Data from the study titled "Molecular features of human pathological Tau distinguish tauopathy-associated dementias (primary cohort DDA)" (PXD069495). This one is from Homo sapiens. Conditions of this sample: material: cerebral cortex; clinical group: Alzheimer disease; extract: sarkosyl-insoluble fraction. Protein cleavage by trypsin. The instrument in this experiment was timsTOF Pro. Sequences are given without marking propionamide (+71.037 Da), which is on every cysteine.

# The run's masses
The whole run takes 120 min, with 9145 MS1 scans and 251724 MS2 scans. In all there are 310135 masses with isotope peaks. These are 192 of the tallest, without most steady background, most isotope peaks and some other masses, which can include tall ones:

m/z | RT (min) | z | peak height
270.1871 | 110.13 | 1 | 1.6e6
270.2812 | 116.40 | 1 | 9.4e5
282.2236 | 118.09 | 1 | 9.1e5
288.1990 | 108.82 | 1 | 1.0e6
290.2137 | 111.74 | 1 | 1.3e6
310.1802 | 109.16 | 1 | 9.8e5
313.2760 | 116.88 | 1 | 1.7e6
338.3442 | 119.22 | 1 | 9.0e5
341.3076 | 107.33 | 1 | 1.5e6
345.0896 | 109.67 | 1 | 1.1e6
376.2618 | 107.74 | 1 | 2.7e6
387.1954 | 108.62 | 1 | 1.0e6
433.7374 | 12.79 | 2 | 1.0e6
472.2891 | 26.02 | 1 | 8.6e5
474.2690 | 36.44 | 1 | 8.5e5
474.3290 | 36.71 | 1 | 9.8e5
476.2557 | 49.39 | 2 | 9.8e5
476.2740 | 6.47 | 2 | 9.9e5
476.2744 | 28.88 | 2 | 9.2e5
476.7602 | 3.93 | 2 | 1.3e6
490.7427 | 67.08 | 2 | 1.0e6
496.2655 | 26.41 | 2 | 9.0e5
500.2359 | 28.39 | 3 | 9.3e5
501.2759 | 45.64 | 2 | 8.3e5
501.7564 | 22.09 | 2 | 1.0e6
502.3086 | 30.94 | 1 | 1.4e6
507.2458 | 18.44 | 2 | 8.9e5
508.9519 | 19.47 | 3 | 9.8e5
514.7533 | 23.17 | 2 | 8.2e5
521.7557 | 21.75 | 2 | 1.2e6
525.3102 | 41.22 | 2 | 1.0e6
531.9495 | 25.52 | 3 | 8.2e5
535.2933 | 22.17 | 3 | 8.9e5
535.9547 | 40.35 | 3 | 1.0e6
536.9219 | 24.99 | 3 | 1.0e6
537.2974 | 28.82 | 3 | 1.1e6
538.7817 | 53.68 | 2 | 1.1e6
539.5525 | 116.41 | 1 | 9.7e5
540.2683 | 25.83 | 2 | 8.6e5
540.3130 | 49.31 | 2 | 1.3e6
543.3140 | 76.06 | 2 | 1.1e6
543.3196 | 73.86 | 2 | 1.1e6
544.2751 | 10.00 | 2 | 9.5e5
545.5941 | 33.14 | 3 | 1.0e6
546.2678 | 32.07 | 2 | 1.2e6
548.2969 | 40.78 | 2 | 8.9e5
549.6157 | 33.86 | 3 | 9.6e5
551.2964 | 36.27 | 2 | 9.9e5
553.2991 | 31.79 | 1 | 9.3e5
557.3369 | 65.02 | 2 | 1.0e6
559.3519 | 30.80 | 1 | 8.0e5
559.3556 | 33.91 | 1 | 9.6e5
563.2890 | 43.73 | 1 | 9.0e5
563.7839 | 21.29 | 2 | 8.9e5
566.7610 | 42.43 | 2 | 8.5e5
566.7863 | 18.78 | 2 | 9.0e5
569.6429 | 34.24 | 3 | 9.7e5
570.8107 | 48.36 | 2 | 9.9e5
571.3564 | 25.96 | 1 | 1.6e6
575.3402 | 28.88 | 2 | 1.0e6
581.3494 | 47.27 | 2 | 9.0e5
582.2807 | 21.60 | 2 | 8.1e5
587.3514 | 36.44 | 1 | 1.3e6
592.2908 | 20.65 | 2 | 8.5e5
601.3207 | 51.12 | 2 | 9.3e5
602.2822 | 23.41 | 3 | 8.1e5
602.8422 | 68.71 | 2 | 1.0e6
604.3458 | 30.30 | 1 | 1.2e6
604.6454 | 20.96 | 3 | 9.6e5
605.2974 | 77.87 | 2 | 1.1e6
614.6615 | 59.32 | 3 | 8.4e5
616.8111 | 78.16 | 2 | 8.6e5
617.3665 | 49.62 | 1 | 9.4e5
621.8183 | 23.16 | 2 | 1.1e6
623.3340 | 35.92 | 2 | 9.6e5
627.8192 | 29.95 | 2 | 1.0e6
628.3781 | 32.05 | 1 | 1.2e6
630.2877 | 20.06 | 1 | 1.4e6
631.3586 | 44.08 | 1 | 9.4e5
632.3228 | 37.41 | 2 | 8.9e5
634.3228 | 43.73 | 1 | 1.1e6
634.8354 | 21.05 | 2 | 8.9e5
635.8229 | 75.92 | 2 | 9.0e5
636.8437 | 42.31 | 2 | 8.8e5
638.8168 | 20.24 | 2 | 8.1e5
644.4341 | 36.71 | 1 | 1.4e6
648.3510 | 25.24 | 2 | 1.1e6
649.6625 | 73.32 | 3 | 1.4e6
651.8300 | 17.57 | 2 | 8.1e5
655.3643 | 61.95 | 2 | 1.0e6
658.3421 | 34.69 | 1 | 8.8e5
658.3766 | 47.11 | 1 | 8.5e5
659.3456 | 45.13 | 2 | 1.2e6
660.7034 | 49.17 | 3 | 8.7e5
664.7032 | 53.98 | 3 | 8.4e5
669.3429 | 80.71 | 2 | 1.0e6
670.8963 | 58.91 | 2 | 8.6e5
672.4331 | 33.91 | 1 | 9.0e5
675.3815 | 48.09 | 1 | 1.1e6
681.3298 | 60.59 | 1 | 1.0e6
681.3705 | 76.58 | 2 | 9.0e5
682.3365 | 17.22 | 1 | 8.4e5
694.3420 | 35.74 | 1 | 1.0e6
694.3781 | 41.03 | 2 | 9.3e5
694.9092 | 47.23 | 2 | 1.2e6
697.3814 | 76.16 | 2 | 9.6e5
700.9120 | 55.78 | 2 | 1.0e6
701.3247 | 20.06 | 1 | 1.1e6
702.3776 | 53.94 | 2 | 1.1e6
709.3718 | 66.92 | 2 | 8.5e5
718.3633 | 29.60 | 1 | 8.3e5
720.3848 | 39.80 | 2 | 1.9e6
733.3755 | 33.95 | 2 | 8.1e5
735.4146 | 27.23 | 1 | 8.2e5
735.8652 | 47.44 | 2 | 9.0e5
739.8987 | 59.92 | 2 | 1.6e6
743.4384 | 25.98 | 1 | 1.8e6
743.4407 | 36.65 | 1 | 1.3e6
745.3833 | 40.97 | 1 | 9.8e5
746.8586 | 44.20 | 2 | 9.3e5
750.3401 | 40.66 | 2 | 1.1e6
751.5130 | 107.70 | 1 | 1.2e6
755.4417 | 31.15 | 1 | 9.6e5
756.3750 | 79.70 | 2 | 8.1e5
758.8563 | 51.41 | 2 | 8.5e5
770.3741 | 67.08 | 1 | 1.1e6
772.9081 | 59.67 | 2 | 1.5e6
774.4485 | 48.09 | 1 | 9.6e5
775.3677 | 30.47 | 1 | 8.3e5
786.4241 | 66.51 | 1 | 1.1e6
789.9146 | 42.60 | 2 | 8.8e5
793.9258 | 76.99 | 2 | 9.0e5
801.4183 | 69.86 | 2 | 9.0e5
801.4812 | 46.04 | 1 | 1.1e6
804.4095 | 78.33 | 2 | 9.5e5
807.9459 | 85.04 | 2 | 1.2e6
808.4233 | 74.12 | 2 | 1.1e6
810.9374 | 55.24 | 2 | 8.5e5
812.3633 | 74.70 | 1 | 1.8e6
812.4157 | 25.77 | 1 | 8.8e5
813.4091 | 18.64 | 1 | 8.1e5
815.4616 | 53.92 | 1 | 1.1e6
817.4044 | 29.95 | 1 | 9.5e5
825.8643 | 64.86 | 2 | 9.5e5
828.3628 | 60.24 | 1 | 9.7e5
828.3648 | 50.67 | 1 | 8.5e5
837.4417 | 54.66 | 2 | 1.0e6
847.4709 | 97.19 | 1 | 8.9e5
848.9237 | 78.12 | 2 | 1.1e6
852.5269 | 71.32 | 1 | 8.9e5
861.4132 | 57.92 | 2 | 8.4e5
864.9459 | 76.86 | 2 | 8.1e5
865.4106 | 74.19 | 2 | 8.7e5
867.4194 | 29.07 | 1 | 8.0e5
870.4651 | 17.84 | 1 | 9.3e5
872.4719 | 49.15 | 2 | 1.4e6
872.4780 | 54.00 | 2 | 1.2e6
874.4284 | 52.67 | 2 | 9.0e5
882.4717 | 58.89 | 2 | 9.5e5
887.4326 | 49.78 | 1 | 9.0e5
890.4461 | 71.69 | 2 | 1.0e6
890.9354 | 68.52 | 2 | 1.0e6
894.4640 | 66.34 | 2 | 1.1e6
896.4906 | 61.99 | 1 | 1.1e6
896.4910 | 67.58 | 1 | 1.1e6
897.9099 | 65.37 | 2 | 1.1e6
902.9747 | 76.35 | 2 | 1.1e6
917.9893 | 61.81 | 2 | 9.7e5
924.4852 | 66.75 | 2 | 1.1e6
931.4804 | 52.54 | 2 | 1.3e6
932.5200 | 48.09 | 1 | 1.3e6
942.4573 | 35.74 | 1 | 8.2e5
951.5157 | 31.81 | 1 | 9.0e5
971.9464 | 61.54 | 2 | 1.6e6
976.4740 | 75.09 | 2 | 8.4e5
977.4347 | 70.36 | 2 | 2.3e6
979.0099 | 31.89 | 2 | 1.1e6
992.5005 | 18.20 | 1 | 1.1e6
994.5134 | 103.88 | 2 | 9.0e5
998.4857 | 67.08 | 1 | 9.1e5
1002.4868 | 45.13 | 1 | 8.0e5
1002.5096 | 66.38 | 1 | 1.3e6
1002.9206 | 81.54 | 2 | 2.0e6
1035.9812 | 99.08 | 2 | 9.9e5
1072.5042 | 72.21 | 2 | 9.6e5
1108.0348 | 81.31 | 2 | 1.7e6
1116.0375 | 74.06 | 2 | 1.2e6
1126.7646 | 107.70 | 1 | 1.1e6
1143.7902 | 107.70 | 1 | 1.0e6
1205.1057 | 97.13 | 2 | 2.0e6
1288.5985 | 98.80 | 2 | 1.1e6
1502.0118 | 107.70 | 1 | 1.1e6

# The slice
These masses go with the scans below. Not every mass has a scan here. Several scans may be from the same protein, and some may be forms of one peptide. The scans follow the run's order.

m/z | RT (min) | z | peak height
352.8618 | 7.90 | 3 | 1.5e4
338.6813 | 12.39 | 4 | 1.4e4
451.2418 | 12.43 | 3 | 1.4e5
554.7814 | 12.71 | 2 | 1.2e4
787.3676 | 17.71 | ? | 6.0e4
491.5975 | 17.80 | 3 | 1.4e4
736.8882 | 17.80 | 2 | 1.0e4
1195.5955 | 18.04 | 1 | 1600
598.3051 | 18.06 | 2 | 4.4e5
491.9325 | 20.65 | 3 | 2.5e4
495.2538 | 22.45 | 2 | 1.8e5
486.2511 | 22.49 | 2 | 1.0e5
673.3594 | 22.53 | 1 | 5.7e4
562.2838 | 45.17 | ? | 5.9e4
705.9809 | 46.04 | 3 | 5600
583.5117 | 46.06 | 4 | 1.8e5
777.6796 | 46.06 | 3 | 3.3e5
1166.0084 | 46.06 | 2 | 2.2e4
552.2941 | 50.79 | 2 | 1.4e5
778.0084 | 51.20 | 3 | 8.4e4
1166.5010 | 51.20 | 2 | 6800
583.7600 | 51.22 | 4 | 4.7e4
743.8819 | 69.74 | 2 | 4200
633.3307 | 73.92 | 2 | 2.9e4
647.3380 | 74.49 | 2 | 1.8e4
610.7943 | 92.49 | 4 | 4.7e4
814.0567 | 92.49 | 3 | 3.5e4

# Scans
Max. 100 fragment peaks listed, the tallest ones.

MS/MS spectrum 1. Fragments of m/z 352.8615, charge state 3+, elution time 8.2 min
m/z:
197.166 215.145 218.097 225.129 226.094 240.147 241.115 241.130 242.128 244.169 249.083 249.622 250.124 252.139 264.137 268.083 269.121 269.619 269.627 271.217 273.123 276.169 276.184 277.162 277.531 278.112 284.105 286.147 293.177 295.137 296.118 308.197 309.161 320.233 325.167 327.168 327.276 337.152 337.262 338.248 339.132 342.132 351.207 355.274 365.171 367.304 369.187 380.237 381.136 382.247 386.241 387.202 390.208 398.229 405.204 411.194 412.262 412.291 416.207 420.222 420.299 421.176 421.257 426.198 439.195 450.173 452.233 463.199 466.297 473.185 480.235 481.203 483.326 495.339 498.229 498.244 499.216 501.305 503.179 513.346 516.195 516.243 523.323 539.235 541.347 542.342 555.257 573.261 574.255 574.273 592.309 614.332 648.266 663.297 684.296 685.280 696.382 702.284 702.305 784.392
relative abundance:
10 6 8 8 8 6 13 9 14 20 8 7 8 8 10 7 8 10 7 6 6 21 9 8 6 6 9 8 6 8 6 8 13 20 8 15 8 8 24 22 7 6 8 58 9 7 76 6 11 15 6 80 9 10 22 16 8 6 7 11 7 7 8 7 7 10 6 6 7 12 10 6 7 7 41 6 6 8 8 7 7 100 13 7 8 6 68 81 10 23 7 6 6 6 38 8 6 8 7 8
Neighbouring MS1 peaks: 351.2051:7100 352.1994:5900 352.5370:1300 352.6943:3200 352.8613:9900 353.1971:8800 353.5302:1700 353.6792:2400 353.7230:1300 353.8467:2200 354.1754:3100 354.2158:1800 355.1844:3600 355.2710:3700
Peak labels: 276.17 = y2 +TR; 387.20 = y3 +E(-h2o); 516.24 = y4 +E; 573.26 = y5 +G; 702.31 = y6 +E; 355.27 = b3 +KLL; 541.35 = b5 +EG; 369.19 = y3-H2O; 498.23 = y4-H2O; 499.22 = y4-NH3; 249.62 = y4-H2O^2; 555.26 = y5-H2O; 684.30 = y6-H2O; 685.28 = y6-NH3; 337.26 = b3-H2O; 338.25 = b3-NH3; 466.30 = b4-H2O; 523.32 = b5-H2O; 327.28 = a3; 513.35 = a5; 342.13 = internal-EE(-h2o)T
Likeliest peptide: KLLEGEE(-h2o)TR, 50%; else KLLEGEET(-h2o)R, 20%; else KLLEGE(-h2o)ETR, 20%
These differ only in where the modification sits.
From: Neurofilament medium polypeptide (NEFM, P07197) (or a close relative)

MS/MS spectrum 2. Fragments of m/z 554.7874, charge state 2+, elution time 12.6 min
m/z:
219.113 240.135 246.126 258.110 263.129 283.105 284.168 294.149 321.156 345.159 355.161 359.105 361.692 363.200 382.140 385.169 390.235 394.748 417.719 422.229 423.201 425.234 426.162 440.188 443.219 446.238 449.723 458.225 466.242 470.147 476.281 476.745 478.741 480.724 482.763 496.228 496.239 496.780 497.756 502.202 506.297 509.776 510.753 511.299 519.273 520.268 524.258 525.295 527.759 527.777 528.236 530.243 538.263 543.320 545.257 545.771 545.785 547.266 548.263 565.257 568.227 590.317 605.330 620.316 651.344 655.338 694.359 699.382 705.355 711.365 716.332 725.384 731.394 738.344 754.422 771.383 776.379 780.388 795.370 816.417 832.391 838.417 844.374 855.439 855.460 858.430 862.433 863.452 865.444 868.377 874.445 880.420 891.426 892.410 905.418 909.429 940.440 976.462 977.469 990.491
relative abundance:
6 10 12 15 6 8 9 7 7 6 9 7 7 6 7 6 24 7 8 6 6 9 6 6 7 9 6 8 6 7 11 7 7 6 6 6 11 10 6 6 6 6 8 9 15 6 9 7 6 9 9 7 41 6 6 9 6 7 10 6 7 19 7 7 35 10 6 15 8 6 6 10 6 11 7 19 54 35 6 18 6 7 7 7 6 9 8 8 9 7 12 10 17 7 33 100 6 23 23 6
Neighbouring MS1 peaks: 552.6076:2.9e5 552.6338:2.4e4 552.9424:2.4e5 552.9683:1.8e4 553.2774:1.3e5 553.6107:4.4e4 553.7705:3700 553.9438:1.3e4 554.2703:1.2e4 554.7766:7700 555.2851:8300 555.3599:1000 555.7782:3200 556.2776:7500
Peak labels: 538.26 = y4; 651.34 = y5 +I; 780.39 = y6 +E; 909.43 = y7 +E; 519.27 = y8^2 +K; 458.23 = b4; 771.38 = b7 +IAE; 321.16 = y2-NH3; 891.43 = y7-H2O; 892.41 = y7-NH3; 510.75 = y8-NH3^2; 545.79 = p-H2O^2
Likeliest peptide: AKEEIAEYR, 99%
From: Neurofilament medium polypeptide (NEFM, P07197)

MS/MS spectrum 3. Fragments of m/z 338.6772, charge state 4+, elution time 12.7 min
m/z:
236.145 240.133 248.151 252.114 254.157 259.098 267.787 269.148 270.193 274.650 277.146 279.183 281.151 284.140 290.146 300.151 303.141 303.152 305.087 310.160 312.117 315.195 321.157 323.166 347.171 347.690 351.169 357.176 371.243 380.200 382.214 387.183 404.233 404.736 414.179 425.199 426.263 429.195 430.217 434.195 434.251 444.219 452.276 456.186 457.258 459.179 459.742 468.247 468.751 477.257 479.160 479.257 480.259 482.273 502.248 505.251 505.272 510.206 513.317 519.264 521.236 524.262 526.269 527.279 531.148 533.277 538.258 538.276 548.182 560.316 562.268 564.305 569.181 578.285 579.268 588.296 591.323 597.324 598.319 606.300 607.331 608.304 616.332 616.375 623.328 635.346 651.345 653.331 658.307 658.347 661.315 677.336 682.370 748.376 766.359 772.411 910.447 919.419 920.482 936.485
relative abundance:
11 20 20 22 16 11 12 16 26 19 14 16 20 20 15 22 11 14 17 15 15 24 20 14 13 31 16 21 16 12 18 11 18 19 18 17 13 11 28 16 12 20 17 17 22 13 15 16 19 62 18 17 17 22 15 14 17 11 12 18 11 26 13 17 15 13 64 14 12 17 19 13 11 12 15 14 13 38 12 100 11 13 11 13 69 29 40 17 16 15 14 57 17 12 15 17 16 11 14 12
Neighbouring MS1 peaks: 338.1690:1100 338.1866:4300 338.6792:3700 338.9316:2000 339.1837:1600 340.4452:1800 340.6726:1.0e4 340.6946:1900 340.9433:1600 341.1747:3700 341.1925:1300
Peak labels: 623.33 = y4; 347.69 = y5^2 +A; 404.23 = y6^2 +I; 936.49 = y7 +E; 468.75 = y7^2; 533.28 = y8^2 +E; 597.32 = y9^2 +K; 658.35 = b6; 477.26 = y3-NH3; 606.30 = y4-NH3; 677.34 = y5-NH3; 459.74 = y7-H2O^2; 524.26 = y8-H2O^2; 321.16 = b6-NH3^2; 502.25 = b9-H2O^2; 404.74 = y6^2 isotope
Likeliest peptide: SAKEEIAEYRR, 90%
From: Neurofilament medium polypeptide (NEFM, P07197)

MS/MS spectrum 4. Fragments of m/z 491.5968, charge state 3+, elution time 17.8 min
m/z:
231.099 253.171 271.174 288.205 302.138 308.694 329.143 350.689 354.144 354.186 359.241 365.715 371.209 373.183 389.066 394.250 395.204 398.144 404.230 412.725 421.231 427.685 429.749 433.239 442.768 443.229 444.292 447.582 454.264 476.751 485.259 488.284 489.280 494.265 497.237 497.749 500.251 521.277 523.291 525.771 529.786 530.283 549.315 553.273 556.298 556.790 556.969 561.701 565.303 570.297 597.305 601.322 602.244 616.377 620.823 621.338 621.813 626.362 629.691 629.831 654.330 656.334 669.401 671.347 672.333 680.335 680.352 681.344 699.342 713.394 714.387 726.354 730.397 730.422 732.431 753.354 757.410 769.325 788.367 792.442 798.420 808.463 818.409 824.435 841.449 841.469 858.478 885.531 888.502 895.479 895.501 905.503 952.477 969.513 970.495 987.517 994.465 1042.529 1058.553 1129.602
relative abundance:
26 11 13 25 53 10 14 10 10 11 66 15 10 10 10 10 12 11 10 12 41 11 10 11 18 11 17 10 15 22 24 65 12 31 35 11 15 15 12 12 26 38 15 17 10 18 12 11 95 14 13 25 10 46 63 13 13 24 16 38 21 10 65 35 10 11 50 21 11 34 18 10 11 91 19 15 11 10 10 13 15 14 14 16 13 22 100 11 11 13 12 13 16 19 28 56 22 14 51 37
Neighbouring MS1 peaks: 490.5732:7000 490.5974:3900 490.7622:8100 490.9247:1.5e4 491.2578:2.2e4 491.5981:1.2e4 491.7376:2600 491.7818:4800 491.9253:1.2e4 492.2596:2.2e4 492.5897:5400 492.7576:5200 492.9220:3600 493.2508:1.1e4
Peak labels: 288.21 = y2 +IR; 359.24 = y3 +A; 488.28 = y4 +E; 616.38 = y5 +K; 308.69 = y5^2; 730.42 = y6 +N; 365.72 = y6^2; 858.48 = y7 +Q; 429.75 = y7^2; 987.52 = y8 +E; 494.27 = y8^2; 1058.55 = y9 +A; 529.79 = y9^2; 1129.60 = y10 +A; 565.30 = y10^2; 629.83 = y11^2 +E; 680.35 = y12^2 +T; 271.17 = y2-NH3; 713.39 = y6-NH3; 841.45 = y7-NH3; 421.23 = y7-NH3^2; 969.51 = y8-H2O; 970.50 = y8-NH3; 485.26 = y8-H2O^2; 521.28 = y9-NH3^2; 556.30 = y10-H2O^2; 556.79 = y10-NH3^2; 620.82 = y11-H2O^2; 671.35 = y12-H2O^2; 231.10 = internal-TE; 302.14 = internal-TEA; 443.23 = internal-NKEA; 500.25 = internal-EQNK
Likeliest peptide: LTEAAEQNKEAIR, 99%
From: Neurofilament medium polypeptide (NEFM, P07197)

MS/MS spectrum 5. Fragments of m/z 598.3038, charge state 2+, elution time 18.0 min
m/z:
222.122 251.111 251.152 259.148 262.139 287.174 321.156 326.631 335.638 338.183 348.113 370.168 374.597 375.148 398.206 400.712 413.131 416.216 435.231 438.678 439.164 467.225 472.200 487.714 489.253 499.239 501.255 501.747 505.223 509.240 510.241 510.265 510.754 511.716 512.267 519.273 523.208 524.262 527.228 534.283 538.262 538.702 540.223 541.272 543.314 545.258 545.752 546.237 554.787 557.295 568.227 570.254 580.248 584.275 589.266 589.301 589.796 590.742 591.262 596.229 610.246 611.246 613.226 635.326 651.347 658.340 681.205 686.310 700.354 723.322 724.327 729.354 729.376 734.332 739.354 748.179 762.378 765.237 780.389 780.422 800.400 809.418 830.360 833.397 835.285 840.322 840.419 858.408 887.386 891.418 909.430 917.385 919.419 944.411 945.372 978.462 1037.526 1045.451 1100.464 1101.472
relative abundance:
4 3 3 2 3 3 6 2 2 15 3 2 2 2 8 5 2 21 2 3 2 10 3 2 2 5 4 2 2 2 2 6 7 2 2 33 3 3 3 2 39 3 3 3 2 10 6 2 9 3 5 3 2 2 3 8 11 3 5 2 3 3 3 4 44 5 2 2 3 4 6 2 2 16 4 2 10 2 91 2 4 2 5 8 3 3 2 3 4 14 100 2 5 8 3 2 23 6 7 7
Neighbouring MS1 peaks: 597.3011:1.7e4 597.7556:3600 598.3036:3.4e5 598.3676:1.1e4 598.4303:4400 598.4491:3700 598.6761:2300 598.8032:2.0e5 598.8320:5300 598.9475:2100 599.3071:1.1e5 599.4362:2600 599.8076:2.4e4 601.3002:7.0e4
Against scan 2, the neutral mass is about 87.03 Da heavier. Recurring here: that scan's y4, y5, y6, y7 and y8^2. Moved by the same mass: scan 2's b4 to 545.26 (b5 here).
Peak labels: 338.18 = y2 +YR; 467.23 = y3 +E; 538.26 = y4 +A; 651.35 = y5 +I; 780.39 = y6 +E; 909.43 = y7 +E; 1037.53 = y8 +K; 519.27 = y8^2; 554.79 = y9^2 +A; 287.17 = b3 +SAK; 416.22 = b4 +E; 545.26 = b5 +E; 658.34 = b6 +I; 729.38 = b7 +A; 321.16 = y2-NH3; 762.38 = y6-H2O; 891.42 = y7-H2O; 510.27 = y8-H2O^2; 510.75 = y8-NH3^2; 398.21 = b4-H2O; 840.42 = b8-H2O; 589.30 = p-H2O^2
Likeliest peptide: SAKEEIAEYR, 99%
From: Neurofilament medium polypeptide (NEFM, P07197)

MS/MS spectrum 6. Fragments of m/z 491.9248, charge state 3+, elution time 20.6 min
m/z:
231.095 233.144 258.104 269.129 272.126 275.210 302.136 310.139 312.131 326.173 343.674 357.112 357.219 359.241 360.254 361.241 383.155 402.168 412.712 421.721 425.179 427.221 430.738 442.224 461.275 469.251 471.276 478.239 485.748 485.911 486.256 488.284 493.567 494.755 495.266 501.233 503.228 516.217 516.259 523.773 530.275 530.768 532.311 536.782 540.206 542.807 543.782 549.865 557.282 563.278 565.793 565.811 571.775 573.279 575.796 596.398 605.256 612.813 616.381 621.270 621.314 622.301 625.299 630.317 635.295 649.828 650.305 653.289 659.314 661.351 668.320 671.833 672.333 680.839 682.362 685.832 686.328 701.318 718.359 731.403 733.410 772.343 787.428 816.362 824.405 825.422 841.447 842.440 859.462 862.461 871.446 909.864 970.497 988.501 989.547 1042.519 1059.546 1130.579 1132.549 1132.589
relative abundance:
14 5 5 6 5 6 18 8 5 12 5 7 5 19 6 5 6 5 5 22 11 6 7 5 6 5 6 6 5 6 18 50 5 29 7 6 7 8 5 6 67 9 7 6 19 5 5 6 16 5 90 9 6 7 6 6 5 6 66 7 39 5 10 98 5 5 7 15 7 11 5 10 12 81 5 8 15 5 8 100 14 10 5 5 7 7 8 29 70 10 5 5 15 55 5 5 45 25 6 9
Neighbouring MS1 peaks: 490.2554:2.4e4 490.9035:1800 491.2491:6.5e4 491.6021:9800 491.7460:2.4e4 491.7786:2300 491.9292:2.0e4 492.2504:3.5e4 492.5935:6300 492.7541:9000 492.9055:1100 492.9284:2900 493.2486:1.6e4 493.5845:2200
Relative to scan 4, this peptide measures about 0.98 Da heavier. Recurring here: scan 4's y3, y4 and y5. Moved by the same mass, divided by the ion's charge: scan 4's y6 to 731.40, y7 to 859.46, y8 to 988.50, y8^2 to 494.76, y9 to 1059.55.
Peak labels: 359.24 = y3 +AIR; 488.28 = y4 +E; 616.38 = y5 +K; 731.40 = y6 +N(deam); 859.46 = y7 +Q; 988.50 = y8 +E; 494.76 = y8^2; 1059.55 = y9 +A; 530.28 = y9^2; 1130.58 = y10 +A; 565.79 = y10^2; 630.32 = y11^2 +E; 680.84 = y12^2 +T; 486.26 = b5; 841.45 = y7-H2O; 842.44 = y7-NH3; 421.72 = y7-NH3^2; 970.50 = y8-H2O; 485.75 = y8-H2O^2; 1042.52 = y9-NH3; 557.28 = y10-NH3^2; 621.31 = y11-H2O^2; 671.83 = y12-H2O^2; 672.33 = y12-NH3^2; 326.17 = b3-H2O; 272.13 = internal-EAA; 302.14 = internal-TEA; 501.23 = internal-EQN(deam)K
Likeliest peptide: LTEAAEQN(deam)KEAIR, 99%
From: Neurofilament medium polypeptide (NEFM, P07197)

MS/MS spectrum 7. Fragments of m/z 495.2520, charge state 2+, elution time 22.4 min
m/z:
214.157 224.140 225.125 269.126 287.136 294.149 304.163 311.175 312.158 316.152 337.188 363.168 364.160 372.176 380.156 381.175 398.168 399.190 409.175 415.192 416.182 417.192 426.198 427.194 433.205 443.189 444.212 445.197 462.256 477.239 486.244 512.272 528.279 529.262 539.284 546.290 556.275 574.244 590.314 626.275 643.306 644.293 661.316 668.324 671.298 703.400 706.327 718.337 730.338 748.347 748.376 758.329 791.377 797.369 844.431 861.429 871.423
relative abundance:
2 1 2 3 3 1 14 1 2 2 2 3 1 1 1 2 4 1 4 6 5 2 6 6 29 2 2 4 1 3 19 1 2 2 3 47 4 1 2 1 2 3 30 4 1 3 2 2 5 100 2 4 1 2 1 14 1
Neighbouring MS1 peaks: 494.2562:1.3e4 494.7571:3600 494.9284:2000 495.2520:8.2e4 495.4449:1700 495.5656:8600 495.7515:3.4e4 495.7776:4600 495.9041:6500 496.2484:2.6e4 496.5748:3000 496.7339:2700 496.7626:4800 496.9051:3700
Peak labels: 304.16 = y2 +ER; 433.21 = y3 +E; 546.29 = y4 +I; 661.32 = y5 +D; 748.35 = y6 +S; 861.43 = y7 +L; 444.21 = b4; 287.14 = y2-NH3; 415.19 = y3-H2O; 416.18 = y3-NH3; 528.28 = y4-H2O; 529.26 = y4-NH3; 643.31 = y5-H2O; 644.29 = y5-NH3; 730.34 = y6-H2O; 224.14 = b2-H2O; 225.13 = b2-NH3; 311.18 = b3-H2O; 312.16 = b3-NH3; 426.20 = b4-H2O; 539.28 = b5-H2O; 668.32 = b6-H2O; 797.37 = b7-H2O; 214.16 = a2; 486.24 = p-H2O^2; 316.15 = internal-LSD; 372.18 = internal-IEE; 445.20 = internal-SDIE
Likeliest peptide: QLSDIEER, 99%
From: Neurofilament medium polypeptide (NEFM, P07197)

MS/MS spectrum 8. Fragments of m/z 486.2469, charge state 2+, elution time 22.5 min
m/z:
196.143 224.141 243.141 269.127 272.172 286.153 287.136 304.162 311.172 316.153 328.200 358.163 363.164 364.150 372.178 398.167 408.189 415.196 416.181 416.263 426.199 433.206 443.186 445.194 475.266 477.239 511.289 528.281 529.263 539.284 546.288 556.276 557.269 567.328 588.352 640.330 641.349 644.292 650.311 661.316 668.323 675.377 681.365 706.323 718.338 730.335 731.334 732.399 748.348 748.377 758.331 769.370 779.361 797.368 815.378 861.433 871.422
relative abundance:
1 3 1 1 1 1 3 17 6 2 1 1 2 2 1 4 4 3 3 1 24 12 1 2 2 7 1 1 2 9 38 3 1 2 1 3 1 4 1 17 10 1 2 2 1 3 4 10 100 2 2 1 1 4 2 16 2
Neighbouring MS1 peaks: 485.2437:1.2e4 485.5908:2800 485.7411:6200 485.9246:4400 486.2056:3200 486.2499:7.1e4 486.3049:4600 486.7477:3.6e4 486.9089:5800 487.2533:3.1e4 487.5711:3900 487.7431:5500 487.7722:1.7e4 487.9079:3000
Peak labels: -
Likeliest peptide: no reliable match

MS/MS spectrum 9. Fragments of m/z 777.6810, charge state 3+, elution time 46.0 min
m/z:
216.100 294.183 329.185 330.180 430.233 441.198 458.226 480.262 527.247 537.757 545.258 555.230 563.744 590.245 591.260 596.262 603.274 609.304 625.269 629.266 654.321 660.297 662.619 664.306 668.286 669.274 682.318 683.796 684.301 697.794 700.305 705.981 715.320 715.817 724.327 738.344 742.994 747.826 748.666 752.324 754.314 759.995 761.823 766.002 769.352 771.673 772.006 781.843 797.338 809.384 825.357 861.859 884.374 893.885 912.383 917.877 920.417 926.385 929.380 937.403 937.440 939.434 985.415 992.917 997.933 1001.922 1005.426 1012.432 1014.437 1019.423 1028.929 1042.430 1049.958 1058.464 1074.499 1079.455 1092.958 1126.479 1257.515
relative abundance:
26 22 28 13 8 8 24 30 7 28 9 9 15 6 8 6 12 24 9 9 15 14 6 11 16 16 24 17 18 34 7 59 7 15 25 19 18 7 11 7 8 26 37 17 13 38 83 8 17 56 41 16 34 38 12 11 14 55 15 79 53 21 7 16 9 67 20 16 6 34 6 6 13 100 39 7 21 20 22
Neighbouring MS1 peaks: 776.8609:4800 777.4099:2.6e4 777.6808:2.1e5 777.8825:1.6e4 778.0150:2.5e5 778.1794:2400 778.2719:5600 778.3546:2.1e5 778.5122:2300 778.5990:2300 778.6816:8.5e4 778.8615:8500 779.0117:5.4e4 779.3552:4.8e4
Peak labels: 294.18 = y2 +FK; 480.26 = y3 +W; 609.30 = y4 +E; 738.34 = y5 +E; 809.38 = y6 +A; 937.44 = y7 +Q; 1074.50 = y8 +H; 537.76 = y8^2; 603.27 = y9^2 +M; 660.30 = y10^2 +N; 724.33 = y11^2 +Q; 781.84 = y12^2 +D; 825.36 = y13^2 +S; 893.89 = y14^2 +H; 937.40 = y15^2 +S; 1001.92 = y16^2 +E; 668.29 = y16^3; 1058.46 = y17^2 +L; 705.98 = y17^3; 748.67 = y18^3 +Q; 216.10 = b2 +SQ; 329.19 = b3 +L; 458.23 = b4 +E; 545.26 = b5 +S; 682.32 = b6 +H; 769.35 = b7 +S; 884.37 = b8 +D; 1012.43 = b9 +Q; 1126.48 = b10 +N; 563.74 = b10^2; 1257.52 = b11 +M; 629.27 = b11^2; 697.79 = b12^2 +H; 761.82 = b13^2 +Q; 797.34 = b14^2 +A; 861.86 = b15^2 +E; 926.39 = b16^2 +E; 1019.42 = b17^2 +W; 1092.96 = b18^2 +F; 920.42 = y7-NH3; 715.32 = y11-H2O^2; 715.82 = y11-NH3^2; 992.92 = y16-H2O^2; 1049.96 = y17-NH3^2; 441.20 = b4-NH3; 527.25 = b5-H2O; 664.31 = b6-H2O; 752.32 = b7-NH3; 555.23 = b10-NH3^2; 917.88 = b16-NH3^2; 430.23 = a4; 654.32 = a6; 771.67 = p-H2O^3; 772.01 = p-NH3^3
Likeliest peptide: SQLESHSDQNMHQAEEWFK, 99%
From: Neurofilament medium polypeptide (NEFM, P07197)

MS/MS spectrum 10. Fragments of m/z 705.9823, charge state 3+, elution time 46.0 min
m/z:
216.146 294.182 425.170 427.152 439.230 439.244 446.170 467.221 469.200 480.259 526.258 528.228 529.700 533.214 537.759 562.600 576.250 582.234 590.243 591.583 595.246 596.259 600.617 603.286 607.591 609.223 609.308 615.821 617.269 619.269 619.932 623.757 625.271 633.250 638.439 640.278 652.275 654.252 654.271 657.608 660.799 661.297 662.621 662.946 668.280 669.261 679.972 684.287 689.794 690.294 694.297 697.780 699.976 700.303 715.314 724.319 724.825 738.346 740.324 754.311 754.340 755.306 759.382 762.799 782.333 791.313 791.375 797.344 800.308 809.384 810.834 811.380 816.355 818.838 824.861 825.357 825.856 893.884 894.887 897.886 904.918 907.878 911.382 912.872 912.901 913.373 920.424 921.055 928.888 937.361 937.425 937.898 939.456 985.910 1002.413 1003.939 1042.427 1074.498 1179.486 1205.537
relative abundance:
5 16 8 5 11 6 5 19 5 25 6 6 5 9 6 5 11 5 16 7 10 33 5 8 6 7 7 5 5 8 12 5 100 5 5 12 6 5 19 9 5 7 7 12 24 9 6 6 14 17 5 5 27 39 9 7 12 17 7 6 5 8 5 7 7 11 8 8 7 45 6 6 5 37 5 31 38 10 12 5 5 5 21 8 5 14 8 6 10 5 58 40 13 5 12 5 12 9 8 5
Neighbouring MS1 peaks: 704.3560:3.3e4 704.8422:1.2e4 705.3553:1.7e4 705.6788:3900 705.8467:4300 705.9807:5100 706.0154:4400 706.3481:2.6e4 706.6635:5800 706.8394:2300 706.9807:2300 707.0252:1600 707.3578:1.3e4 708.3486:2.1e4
Compared with scan 9, the neutral mass is about 215.10 Da lighter. The two peak together, so the shorter may have broken off the longer in the ion source. Recurring here: that scan's y7, y8, y8^2, y9^2, y11^2, y13^2, y14^2 and y16^3. Moved by the same mass, divided by the ion's charge: scan 9's b6 to 467.22 (b4 here), b9 to 797.34 (b7 here), b10 to 911.38 (b8 here), b11 to 1042.43 (b9 here), b12^2 to 590.24 (b10^2 here).
Peak labels: 294.18 = y2 +FK; 480.26 = y3 +W; 609.31 = y4 +E; 738.35 = y5 +E; 809.38 = y6 +A; 937.43 = y7 +Q; 1074.50 = y8 +H; 537.76 = y8^2; 1205.54 = y9 +M; 603.29 = y9^2; 724.32 = y11^2 +QN; 825.36 = y13^2 +SD; 893.88 = y14^2 +H; 596.26 = y14^3; 625.27 = y15^3 +S; 668.28 = y16^3 +E; 467.22 = b4; 797.34 = b7 +SDQ; 911.38 = b8 +N; 1042.43 = b9 +M; 1179.49 = b10 +H; 590.24 = b10^2; 654.27 = b11^2 +Q; 689.79 = b12^2 +A; 754.31 = b13^2 +E; 818.84 = b14^2 +E; 791.38 = y6-H2O; 920.42 = y7-NH3; 715.31 = y11-H2O^2; 816.36 = y13-H2O^2; 928.89 = y15-NH3^2; 439.23 = a4; 699.98 = p-H2O^3; 700.30 = p-NH3^3; 690.29 = b12^2 isotope; 724.83 = y11^2 isotope; 825.86 = y13^2 isotope
Likeliest peptide: LESHSDQNMHQAEEWFK, 99%
From: Neurofilament medium polypeptide (NEFM, P07197)

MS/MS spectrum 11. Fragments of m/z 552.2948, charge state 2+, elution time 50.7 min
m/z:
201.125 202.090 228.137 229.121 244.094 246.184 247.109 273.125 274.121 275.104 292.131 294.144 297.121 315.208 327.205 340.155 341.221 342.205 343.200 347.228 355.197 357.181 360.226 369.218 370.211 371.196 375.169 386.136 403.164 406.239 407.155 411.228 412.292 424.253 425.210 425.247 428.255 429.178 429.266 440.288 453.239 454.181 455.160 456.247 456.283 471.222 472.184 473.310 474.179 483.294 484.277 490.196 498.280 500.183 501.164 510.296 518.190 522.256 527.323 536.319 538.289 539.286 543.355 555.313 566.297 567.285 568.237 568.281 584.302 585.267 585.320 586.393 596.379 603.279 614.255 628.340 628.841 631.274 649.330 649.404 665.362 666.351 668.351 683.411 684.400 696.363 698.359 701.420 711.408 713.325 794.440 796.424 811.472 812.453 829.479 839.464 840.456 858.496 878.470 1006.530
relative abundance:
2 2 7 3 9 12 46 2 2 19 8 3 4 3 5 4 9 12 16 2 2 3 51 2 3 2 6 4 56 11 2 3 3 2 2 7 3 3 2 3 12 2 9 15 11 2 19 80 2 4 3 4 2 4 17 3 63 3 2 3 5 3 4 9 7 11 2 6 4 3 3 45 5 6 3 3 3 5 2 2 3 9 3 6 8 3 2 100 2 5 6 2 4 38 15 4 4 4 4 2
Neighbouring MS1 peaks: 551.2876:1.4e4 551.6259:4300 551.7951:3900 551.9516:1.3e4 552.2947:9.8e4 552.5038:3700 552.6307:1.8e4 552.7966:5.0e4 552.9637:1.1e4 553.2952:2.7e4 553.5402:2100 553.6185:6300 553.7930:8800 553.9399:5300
Peak labels: 246.18 = y2 +VK; 360.23 = y3 +N; 473.31 = y4 +L; 586.39 = y5 +L; 701.42 = y6 +D; 829.48 = y7 +Q; 275.10 = b2 +(pyro)-EY; 403.16 = b3 +Q; 518.19 = b4 +D; 631.27 = b5 +L; 343.20 = y3-NH3; 456.28 = y4-NH3; 683.41 = y6-H2O; 684.40 = y6-NH3; 342.21 = y6-H2O^2; 811.47 = y7-H2O; 812.45 = y7-NH3; 406.24 = y7-H2O^2; 386.14 = b3-NH3; 500.18 = b4-H2O; 501.16 = b4-NH3; 614.26 = b5-NH3; 247.11 = a2; 375.17 = a3; 490.20 = a4; 603.28 = a5; 201.13 = internal-DL-CO; 228.14 = internal-LN; 229.12 = internal-DL; 244.09 = internal-QD; 292.13 = internal-YQ; 327.21 = internal-LNV; 341.22 = internal-LLN; 357.18 = internal-QDL; 407.16 = internal-YQD; 440.29 = internal-LLNV; 456.25 = internal-DLLN
Likeliest peptide: (pyro)-EYQDLLNVK, 75%; else something else, 25%
From: Neurofilament medium polypeptide (NEFM, P07197) (or a close relative), if the peptide is right

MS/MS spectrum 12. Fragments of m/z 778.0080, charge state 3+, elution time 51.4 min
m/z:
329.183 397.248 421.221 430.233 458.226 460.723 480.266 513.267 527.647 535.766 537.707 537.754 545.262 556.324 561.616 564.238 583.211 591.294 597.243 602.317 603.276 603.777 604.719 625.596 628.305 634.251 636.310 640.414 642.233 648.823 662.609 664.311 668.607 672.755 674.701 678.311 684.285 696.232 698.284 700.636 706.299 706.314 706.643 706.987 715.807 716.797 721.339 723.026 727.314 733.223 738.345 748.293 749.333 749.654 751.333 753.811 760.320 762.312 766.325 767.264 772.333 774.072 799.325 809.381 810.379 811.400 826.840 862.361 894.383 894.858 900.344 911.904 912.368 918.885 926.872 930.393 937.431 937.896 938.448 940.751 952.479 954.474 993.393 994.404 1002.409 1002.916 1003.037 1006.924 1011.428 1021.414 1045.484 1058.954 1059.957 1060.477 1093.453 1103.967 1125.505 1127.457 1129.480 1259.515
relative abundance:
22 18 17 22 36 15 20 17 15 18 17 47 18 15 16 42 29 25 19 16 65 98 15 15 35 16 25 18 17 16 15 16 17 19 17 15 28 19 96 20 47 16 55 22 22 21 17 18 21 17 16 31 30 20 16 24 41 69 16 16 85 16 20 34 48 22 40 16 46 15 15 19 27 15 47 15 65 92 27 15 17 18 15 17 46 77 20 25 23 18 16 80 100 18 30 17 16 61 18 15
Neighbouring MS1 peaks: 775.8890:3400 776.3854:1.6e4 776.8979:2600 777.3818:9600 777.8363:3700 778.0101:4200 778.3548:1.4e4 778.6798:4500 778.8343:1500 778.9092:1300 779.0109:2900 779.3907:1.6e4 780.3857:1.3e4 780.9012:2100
Against scan 9, this peptide measures about 0.98 Da heavier. The peaks in common include scan 9's b4, b5, y3, y5, y6, y7, y8^2 and y9^2. Moved by the same mass, divided by the ion's charge: that scan's b10 to 1127.46, b10^2 to 564.24, b12^2 to 698.28, b13^2 to 762.31, b15^2 to 862.36.
Peak labels: 480.27 = y3 +WFK; 738.35 = y5 +EE; 809.38 = y6 +A; 937.43 = y7 +Q; 537.75 = y8^2 +H; 603.28 = y9^2 +M; 894.38 = y14^2; 937.90 = y15^2 +S; 1002.41 = y16^2 +E; 1058.95 = y17^2 +L; 329.18 = b3 +SQL; 458.23 = b4 +E; 545.26 = b5 +S; 1127.46 = b10; 564.24 = b10^2; 698.28 = b12^2 +MH; 762.31 = b13^2 +Q; 862.36 = b15^2 +AE; 926.87 = b16^2 +E; 1093.45 = b18^2 +WF; 591.29 = y4-H2O; 715.81 = y11-H2O^2; 993.39 = y16-H2O^2; 664.31 = b6-H2O; 751.33 = b7-H2O; 994.40 = b9-H2O; 753.81 = b13-NH3^2; 430.23 = a4; 772.33 = p-NH3^3; 1002.92 = y16^2 isotope
Likeliest peptide: SQLESHSDQN(deam)MHQAEEWFK, 95%; else SQLESHSDQ(deam)NMHQAEEWFK, 5%
These differ only in where the modification sits.
From: Neurofilament medium polypeptide (NEFM, P07197)

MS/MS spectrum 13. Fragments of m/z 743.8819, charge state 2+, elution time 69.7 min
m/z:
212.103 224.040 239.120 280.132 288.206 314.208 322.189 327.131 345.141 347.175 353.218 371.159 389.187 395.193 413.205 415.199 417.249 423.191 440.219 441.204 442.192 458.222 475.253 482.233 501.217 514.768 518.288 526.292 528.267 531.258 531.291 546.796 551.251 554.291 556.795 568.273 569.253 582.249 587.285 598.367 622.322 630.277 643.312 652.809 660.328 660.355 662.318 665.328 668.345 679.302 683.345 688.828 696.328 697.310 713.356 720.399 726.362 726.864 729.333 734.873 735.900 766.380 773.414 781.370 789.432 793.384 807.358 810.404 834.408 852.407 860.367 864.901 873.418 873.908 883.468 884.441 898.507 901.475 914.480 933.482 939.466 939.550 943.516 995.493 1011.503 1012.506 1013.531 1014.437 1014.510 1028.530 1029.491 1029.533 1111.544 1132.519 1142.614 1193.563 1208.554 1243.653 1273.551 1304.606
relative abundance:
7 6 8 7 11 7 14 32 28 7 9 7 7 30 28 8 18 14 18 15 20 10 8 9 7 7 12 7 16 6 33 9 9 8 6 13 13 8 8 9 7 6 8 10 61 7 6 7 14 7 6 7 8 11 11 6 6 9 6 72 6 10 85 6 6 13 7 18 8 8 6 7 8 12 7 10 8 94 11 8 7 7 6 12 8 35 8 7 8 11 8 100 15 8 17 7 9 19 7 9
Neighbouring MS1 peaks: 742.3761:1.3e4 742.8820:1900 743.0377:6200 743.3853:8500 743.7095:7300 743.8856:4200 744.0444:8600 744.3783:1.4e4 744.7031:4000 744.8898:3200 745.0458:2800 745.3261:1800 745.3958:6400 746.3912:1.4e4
Peak labels: 288.21 = y2 +LR; 417.25 = y3 +E; 531.29 = y4 +N; 660.33 = y5 +E; 773.41 = y6 +L; 901.48 = y7 +Q; 1029.53 = y8 +Q; 1142.61 = y9 +I; 1243.65 = y10 +T; 345.14 = b3 +QDT; 458.22 = b4 +I; 643.31 = y5-NH3; 883.47 = y7-H2O; 884.44 = y7-NH3; 1011.50 = y8-H2O; 1012.51 = y8-NH3; 327.13 = b3-H2O; 440.22 = b4-H2O; 441.20 = b4-NH3; 568.27 = b5-H2O; 569.25 = b5-NH3; 696.33 = b6-H2O; 697.31 = b6-NH3; 810.40 = b7-NH3; 734.87 = p-H2O^2
Likeliest peptide: QDTIQQLENELR, 99%
From: Neurofilament medium polypeptide (NEFM, P07197)

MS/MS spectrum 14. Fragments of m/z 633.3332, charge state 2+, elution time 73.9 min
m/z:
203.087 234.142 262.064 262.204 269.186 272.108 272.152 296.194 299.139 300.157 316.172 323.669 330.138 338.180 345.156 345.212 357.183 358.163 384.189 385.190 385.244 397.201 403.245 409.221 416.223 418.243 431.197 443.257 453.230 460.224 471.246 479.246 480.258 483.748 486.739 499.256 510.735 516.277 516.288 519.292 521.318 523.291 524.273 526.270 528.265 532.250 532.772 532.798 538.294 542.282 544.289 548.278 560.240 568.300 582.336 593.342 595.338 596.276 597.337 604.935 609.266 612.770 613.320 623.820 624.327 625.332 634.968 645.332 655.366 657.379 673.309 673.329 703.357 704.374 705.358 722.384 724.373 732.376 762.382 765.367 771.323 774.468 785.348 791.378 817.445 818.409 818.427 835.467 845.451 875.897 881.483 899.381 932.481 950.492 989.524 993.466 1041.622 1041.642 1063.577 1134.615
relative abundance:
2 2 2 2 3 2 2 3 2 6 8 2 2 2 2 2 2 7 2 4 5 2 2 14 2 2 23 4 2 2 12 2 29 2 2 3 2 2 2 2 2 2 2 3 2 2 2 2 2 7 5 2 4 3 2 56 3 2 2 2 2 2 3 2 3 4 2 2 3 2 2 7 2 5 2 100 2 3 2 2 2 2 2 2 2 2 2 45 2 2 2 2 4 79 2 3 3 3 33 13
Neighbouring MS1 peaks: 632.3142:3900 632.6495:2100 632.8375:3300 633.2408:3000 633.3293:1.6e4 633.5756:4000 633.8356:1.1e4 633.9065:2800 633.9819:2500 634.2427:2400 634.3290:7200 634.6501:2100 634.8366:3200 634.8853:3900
Peak labels: 338.18 = y2 +YR; 409.22 = y3 +A; 480.26 = y4 +A; 593.34 = y5 +I; 722.38 = y6 +E; 835.47 = y7 +I; 418.24 = y7^2; 950.49 = y8 +D; 1063.58 = y9 +L; 1134.62 = y10 +A; 203.09 = b2 +MA; 316.17 = b3 +L; 431.20 = b4 +D; 544.29 = b5 +I; 673.33 = b6 +E; 704.37 = y6-H2O; 705.36 = y6-NH3; 817.45 = y7-H2O; 818.43 = y7-NH3; 932.48 = y8-H2O; 523.29 = y9-H2O^2; 526.27 = b5-H2O; 516.29 = a5; 645.33 = a6; 624.33 = p-H2O^2; 300.16 = internal-ALD; 358.16 = internal-DIE; 471.25 = internal-LDIE
Likeliest peptide: MALDIEIAAYR, 99%
From: Neurofilament medium polypeptide (NEFM, P07197) (or a close relative)

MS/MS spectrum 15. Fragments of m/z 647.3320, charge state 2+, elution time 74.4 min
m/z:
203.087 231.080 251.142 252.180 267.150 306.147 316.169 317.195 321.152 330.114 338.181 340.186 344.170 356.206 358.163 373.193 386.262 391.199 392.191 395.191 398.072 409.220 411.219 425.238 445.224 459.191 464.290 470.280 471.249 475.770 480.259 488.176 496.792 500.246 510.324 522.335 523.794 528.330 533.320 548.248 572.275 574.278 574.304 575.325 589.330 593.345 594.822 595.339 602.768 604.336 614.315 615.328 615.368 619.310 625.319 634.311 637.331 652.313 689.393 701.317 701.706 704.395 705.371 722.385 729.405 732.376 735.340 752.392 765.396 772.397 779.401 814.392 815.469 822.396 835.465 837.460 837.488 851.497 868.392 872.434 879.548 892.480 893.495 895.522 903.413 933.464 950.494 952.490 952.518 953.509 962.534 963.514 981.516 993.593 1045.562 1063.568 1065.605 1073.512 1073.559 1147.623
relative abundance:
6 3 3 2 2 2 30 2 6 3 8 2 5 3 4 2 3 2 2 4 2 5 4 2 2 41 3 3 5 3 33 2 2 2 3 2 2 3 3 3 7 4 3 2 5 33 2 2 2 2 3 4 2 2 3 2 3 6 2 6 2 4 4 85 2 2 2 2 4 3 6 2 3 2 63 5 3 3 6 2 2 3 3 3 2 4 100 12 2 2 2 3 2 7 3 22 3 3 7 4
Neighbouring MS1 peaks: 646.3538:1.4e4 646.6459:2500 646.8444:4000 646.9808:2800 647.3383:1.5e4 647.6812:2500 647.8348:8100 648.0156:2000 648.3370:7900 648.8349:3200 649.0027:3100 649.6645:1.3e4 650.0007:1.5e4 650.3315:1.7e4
Compared with scan 14, this peptide measures about 28.00 Da heavier. Recurring here: that scan's y2, y3, y4, y5, y6, y7, y8 and y9. Shifted by that mass: that scan's b2 to 231.08, b4 to 459.19, b5 to 572.28, b6 to 701.32.
Peak labels: 338.18 = y2 +YR; 409.22 = y3 +A; 480.26 = y4 +A; 593.35 = y5 +I; 722.39 = y6 +E; 835.47 = y7 +I; 950.49 = y8 +D; 1063.57 = y9 +L; 231.08 = b2 +(fo)-MA; 459.19 = b4 +LD; 572.28 = b5 +I; 701.32 = b6 +E; 814.39 = b7 +I; 321.15 = y2-NH3; 392.19 = y3-NH3; 933.46 = y8-NH3; 1045.56 = y9-H2O; 203.09 = a2; 316.17 = a3; 306.15 = internal-AAY; 358.16 = internal-DIE; 471.25 = internal-LDIE
Likeliest peptide: (fo)-MALDIEIAAYR, 90%
From: Neurofilament medium polypeptide (NEFM, P07197) (or a close relative)

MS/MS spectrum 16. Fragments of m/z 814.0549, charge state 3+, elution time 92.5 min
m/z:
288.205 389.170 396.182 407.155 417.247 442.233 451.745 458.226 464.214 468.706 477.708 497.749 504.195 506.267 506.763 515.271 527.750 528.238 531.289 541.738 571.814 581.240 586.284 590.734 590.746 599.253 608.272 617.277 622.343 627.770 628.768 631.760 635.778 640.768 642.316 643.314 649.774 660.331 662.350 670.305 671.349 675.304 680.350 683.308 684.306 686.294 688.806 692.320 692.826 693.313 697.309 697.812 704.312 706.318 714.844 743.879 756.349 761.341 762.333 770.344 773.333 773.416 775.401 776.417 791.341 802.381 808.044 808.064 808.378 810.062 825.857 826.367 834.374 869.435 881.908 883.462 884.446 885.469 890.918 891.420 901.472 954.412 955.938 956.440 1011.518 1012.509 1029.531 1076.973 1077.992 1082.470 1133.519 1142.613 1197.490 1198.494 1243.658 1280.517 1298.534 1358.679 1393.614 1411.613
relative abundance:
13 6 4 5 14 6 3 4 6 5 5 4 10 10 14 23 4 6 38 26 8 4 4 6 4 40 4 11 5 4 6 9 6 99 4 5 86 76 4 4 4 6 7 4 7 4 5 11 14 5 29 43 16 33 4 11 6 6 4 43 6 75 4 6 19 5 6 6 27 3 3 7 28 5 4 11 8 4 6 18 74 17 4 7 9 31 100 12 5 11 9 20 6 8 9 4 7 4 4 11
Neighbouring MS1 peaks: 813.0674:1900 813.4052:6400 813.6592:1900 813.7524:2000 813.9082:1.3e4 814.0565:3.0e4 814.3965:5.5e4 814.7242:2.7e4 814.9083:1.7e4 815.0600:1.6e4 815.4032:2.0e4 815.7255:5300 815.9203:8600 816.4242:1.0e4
Against scan 13, this peptide measures about 953.39 Da heavier. Recurring here: scan 13's y3, y4, y5, y6, y7, y8, y9 and y10. Moved by the same mass: that scan's b3 to 1298.53 (b11 here), b4 to 1411.61 (b12 here).
Peak labels: 288.21 = y2 +LR; 417.25 = y3 +E; 531.29 = y4 +N; 660.33 = y5 +E; 773.42 = y6 +L; 901.47 = y7 +Q; 1029.53 = y8 +Q; 515.27 = y8^2; 1142.61 = y9 +I; 571.81 = y9^2; 1243.66 = y10 +T; 622.34 = y10^2; 1358.68 = y11 +D; 743.88 = y12^2 +Q; 389.17 = b3 +HNH; 504.20 = b4 +D; 617.28 = b5 +L; 704.31 = b6 +S; 791.34 = b7 +S; 396.18 = b7^2; 954.41 = b8 +Y; 477.71 = b8^2; 1082.47 = b9 +Q; 541.74 = b9^2; 1197.49 = b10 +D; 599.25 = b10^2; 1298.53 = b11 +T; 649.77 = b11^2; 1411.61 = b12 +I; 706.32 = b12^2; 770.34 = b13^2 +Q; 834.37 = b14^2 +Q; 890.92 = b15^2 +L; 1076.97 = b18^2 +ENE; 1133.52 = b19^2 +L; 642.32 = y5-H2O; 643.31 = y5-NH3; 883.46 = y7-H2O; 884.45 = y7-NH3; 442.23 = y7-H2O^2; 1011.52 = y8-H2O; 1012.51 = y8-NH3; 506.27 = y8-H2O^2; 506.76 = y8-NH3^2; 671.35 = y11-NH3^2; 686.29 = b6-H2O; 773.33 = b7-H2O; 468.71 = b8-H2O^2; 590.73 = b10-NH3^2; 1280.52 = b11-H2O; 640.77 = b11-H2O^2; 1393.61 = b12-H2O; 697.31 = b12-H2O^2; 697.81 = b12-NH3^2; 761.34 = b13-H2O^2; 825.86 = b14-NH3^2; 881.91 = b15-H2O^2; 808.04 = p-H2O^3; 808.38 = p-NH3^3; 407.16 = internal-YQD; 458.23 = internal-QDTI; 1198.49 = b10 isotope
Likeliest peptide: HNHDLSSYQDTIQQLENELR, 99%
From: Neurofilament medium polypeptide (NEFM, P07197)

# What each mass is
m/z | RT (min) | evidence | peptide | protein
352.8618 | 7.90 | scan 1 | KLLEGEE(-h2o)TR (site uncertain) | NEFM (or a close relative)
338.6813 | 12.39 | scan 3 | SAKEEIAEYRR | NEFM
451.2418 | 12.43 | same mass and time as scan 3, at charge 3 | SAKEEIAEYRR | NEFM
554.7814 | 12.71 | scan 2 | AKEEIAEYR | NEFM
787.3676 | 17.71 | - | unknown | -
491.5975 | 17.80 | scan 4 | LTEAAEQNKEAIR | NEFM
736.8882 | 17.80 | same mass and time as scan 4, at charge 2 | LTEAAEQNKEAIR | NEFM
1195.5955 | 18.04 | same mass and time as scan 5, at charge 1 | SAKEEIAEYR | NEFM
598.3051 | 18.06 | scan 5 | SAKEEIAEYR | NEFM
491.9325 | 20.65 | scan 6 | LTEAAEQN(deam)KEAIR | NEFM
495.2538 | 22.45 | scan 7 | QLSDIEER | NEFM
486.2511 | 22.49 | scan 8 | unknown | -
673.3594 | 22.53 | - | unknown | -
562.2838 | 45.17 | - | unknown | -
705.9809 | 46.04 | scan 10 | LESHSDQNMHQAEEWFK | NEFM
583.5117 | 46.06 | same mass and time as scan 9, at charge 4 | SQLESHSDQNMHQAEEWFK | NEFM
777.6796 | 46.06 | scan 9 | SQLESHSDQNMHQAEEWFK | NEFM
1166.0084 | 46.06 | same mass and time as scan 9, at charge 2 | SQLESHSDQNMHQAEEWFK | NEFM
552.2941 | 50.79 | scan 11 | (pyro)-EYQDLLNVK (uncertain) | NEFM (or a close relative), if the peptide is right
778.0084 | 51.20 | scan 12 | SQLESHSDQN(deam)MHQAEEWFK (site uncertain) | NEFM
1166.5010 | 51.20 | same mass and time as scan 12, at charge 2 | SQLESHSDQN(deam)MHQAEEWFK (site uncertain) | NEFM
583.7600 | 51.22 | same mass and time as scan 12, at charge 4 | SQLESHSDQN(deam)MHQAEEWFK (site uncertain) | NEFM
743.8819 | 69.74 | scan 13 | QDTIQQLENELR | NEFM
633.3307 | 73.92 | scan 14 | MALDIEIAAYR | NEFM (or a close relative)
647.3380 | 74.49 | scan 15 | (fo)-MALDIEIAAYR | NEFM (or a close relative)
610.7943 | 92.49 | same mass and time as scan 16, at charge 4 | HNHDLSSYQDTIQQLENELR | NEFM
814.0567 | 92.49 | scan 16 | HNHDLSSYQDTIQQLENELR | NEFM

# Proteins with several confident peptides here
- Scans 1, 2, 3, 4, 5, 6, 7, 9, 10, 12, 13, 14, 15 and 16: 11 peptides of Neurofilament medium polypeptide (NEFM, P07197). These scans cover residues 275-293, 299-322, 344-371 and 392-411 of its 916 residues. 2 of the peptides could also come from a close relative. Scan 11 may belong here too.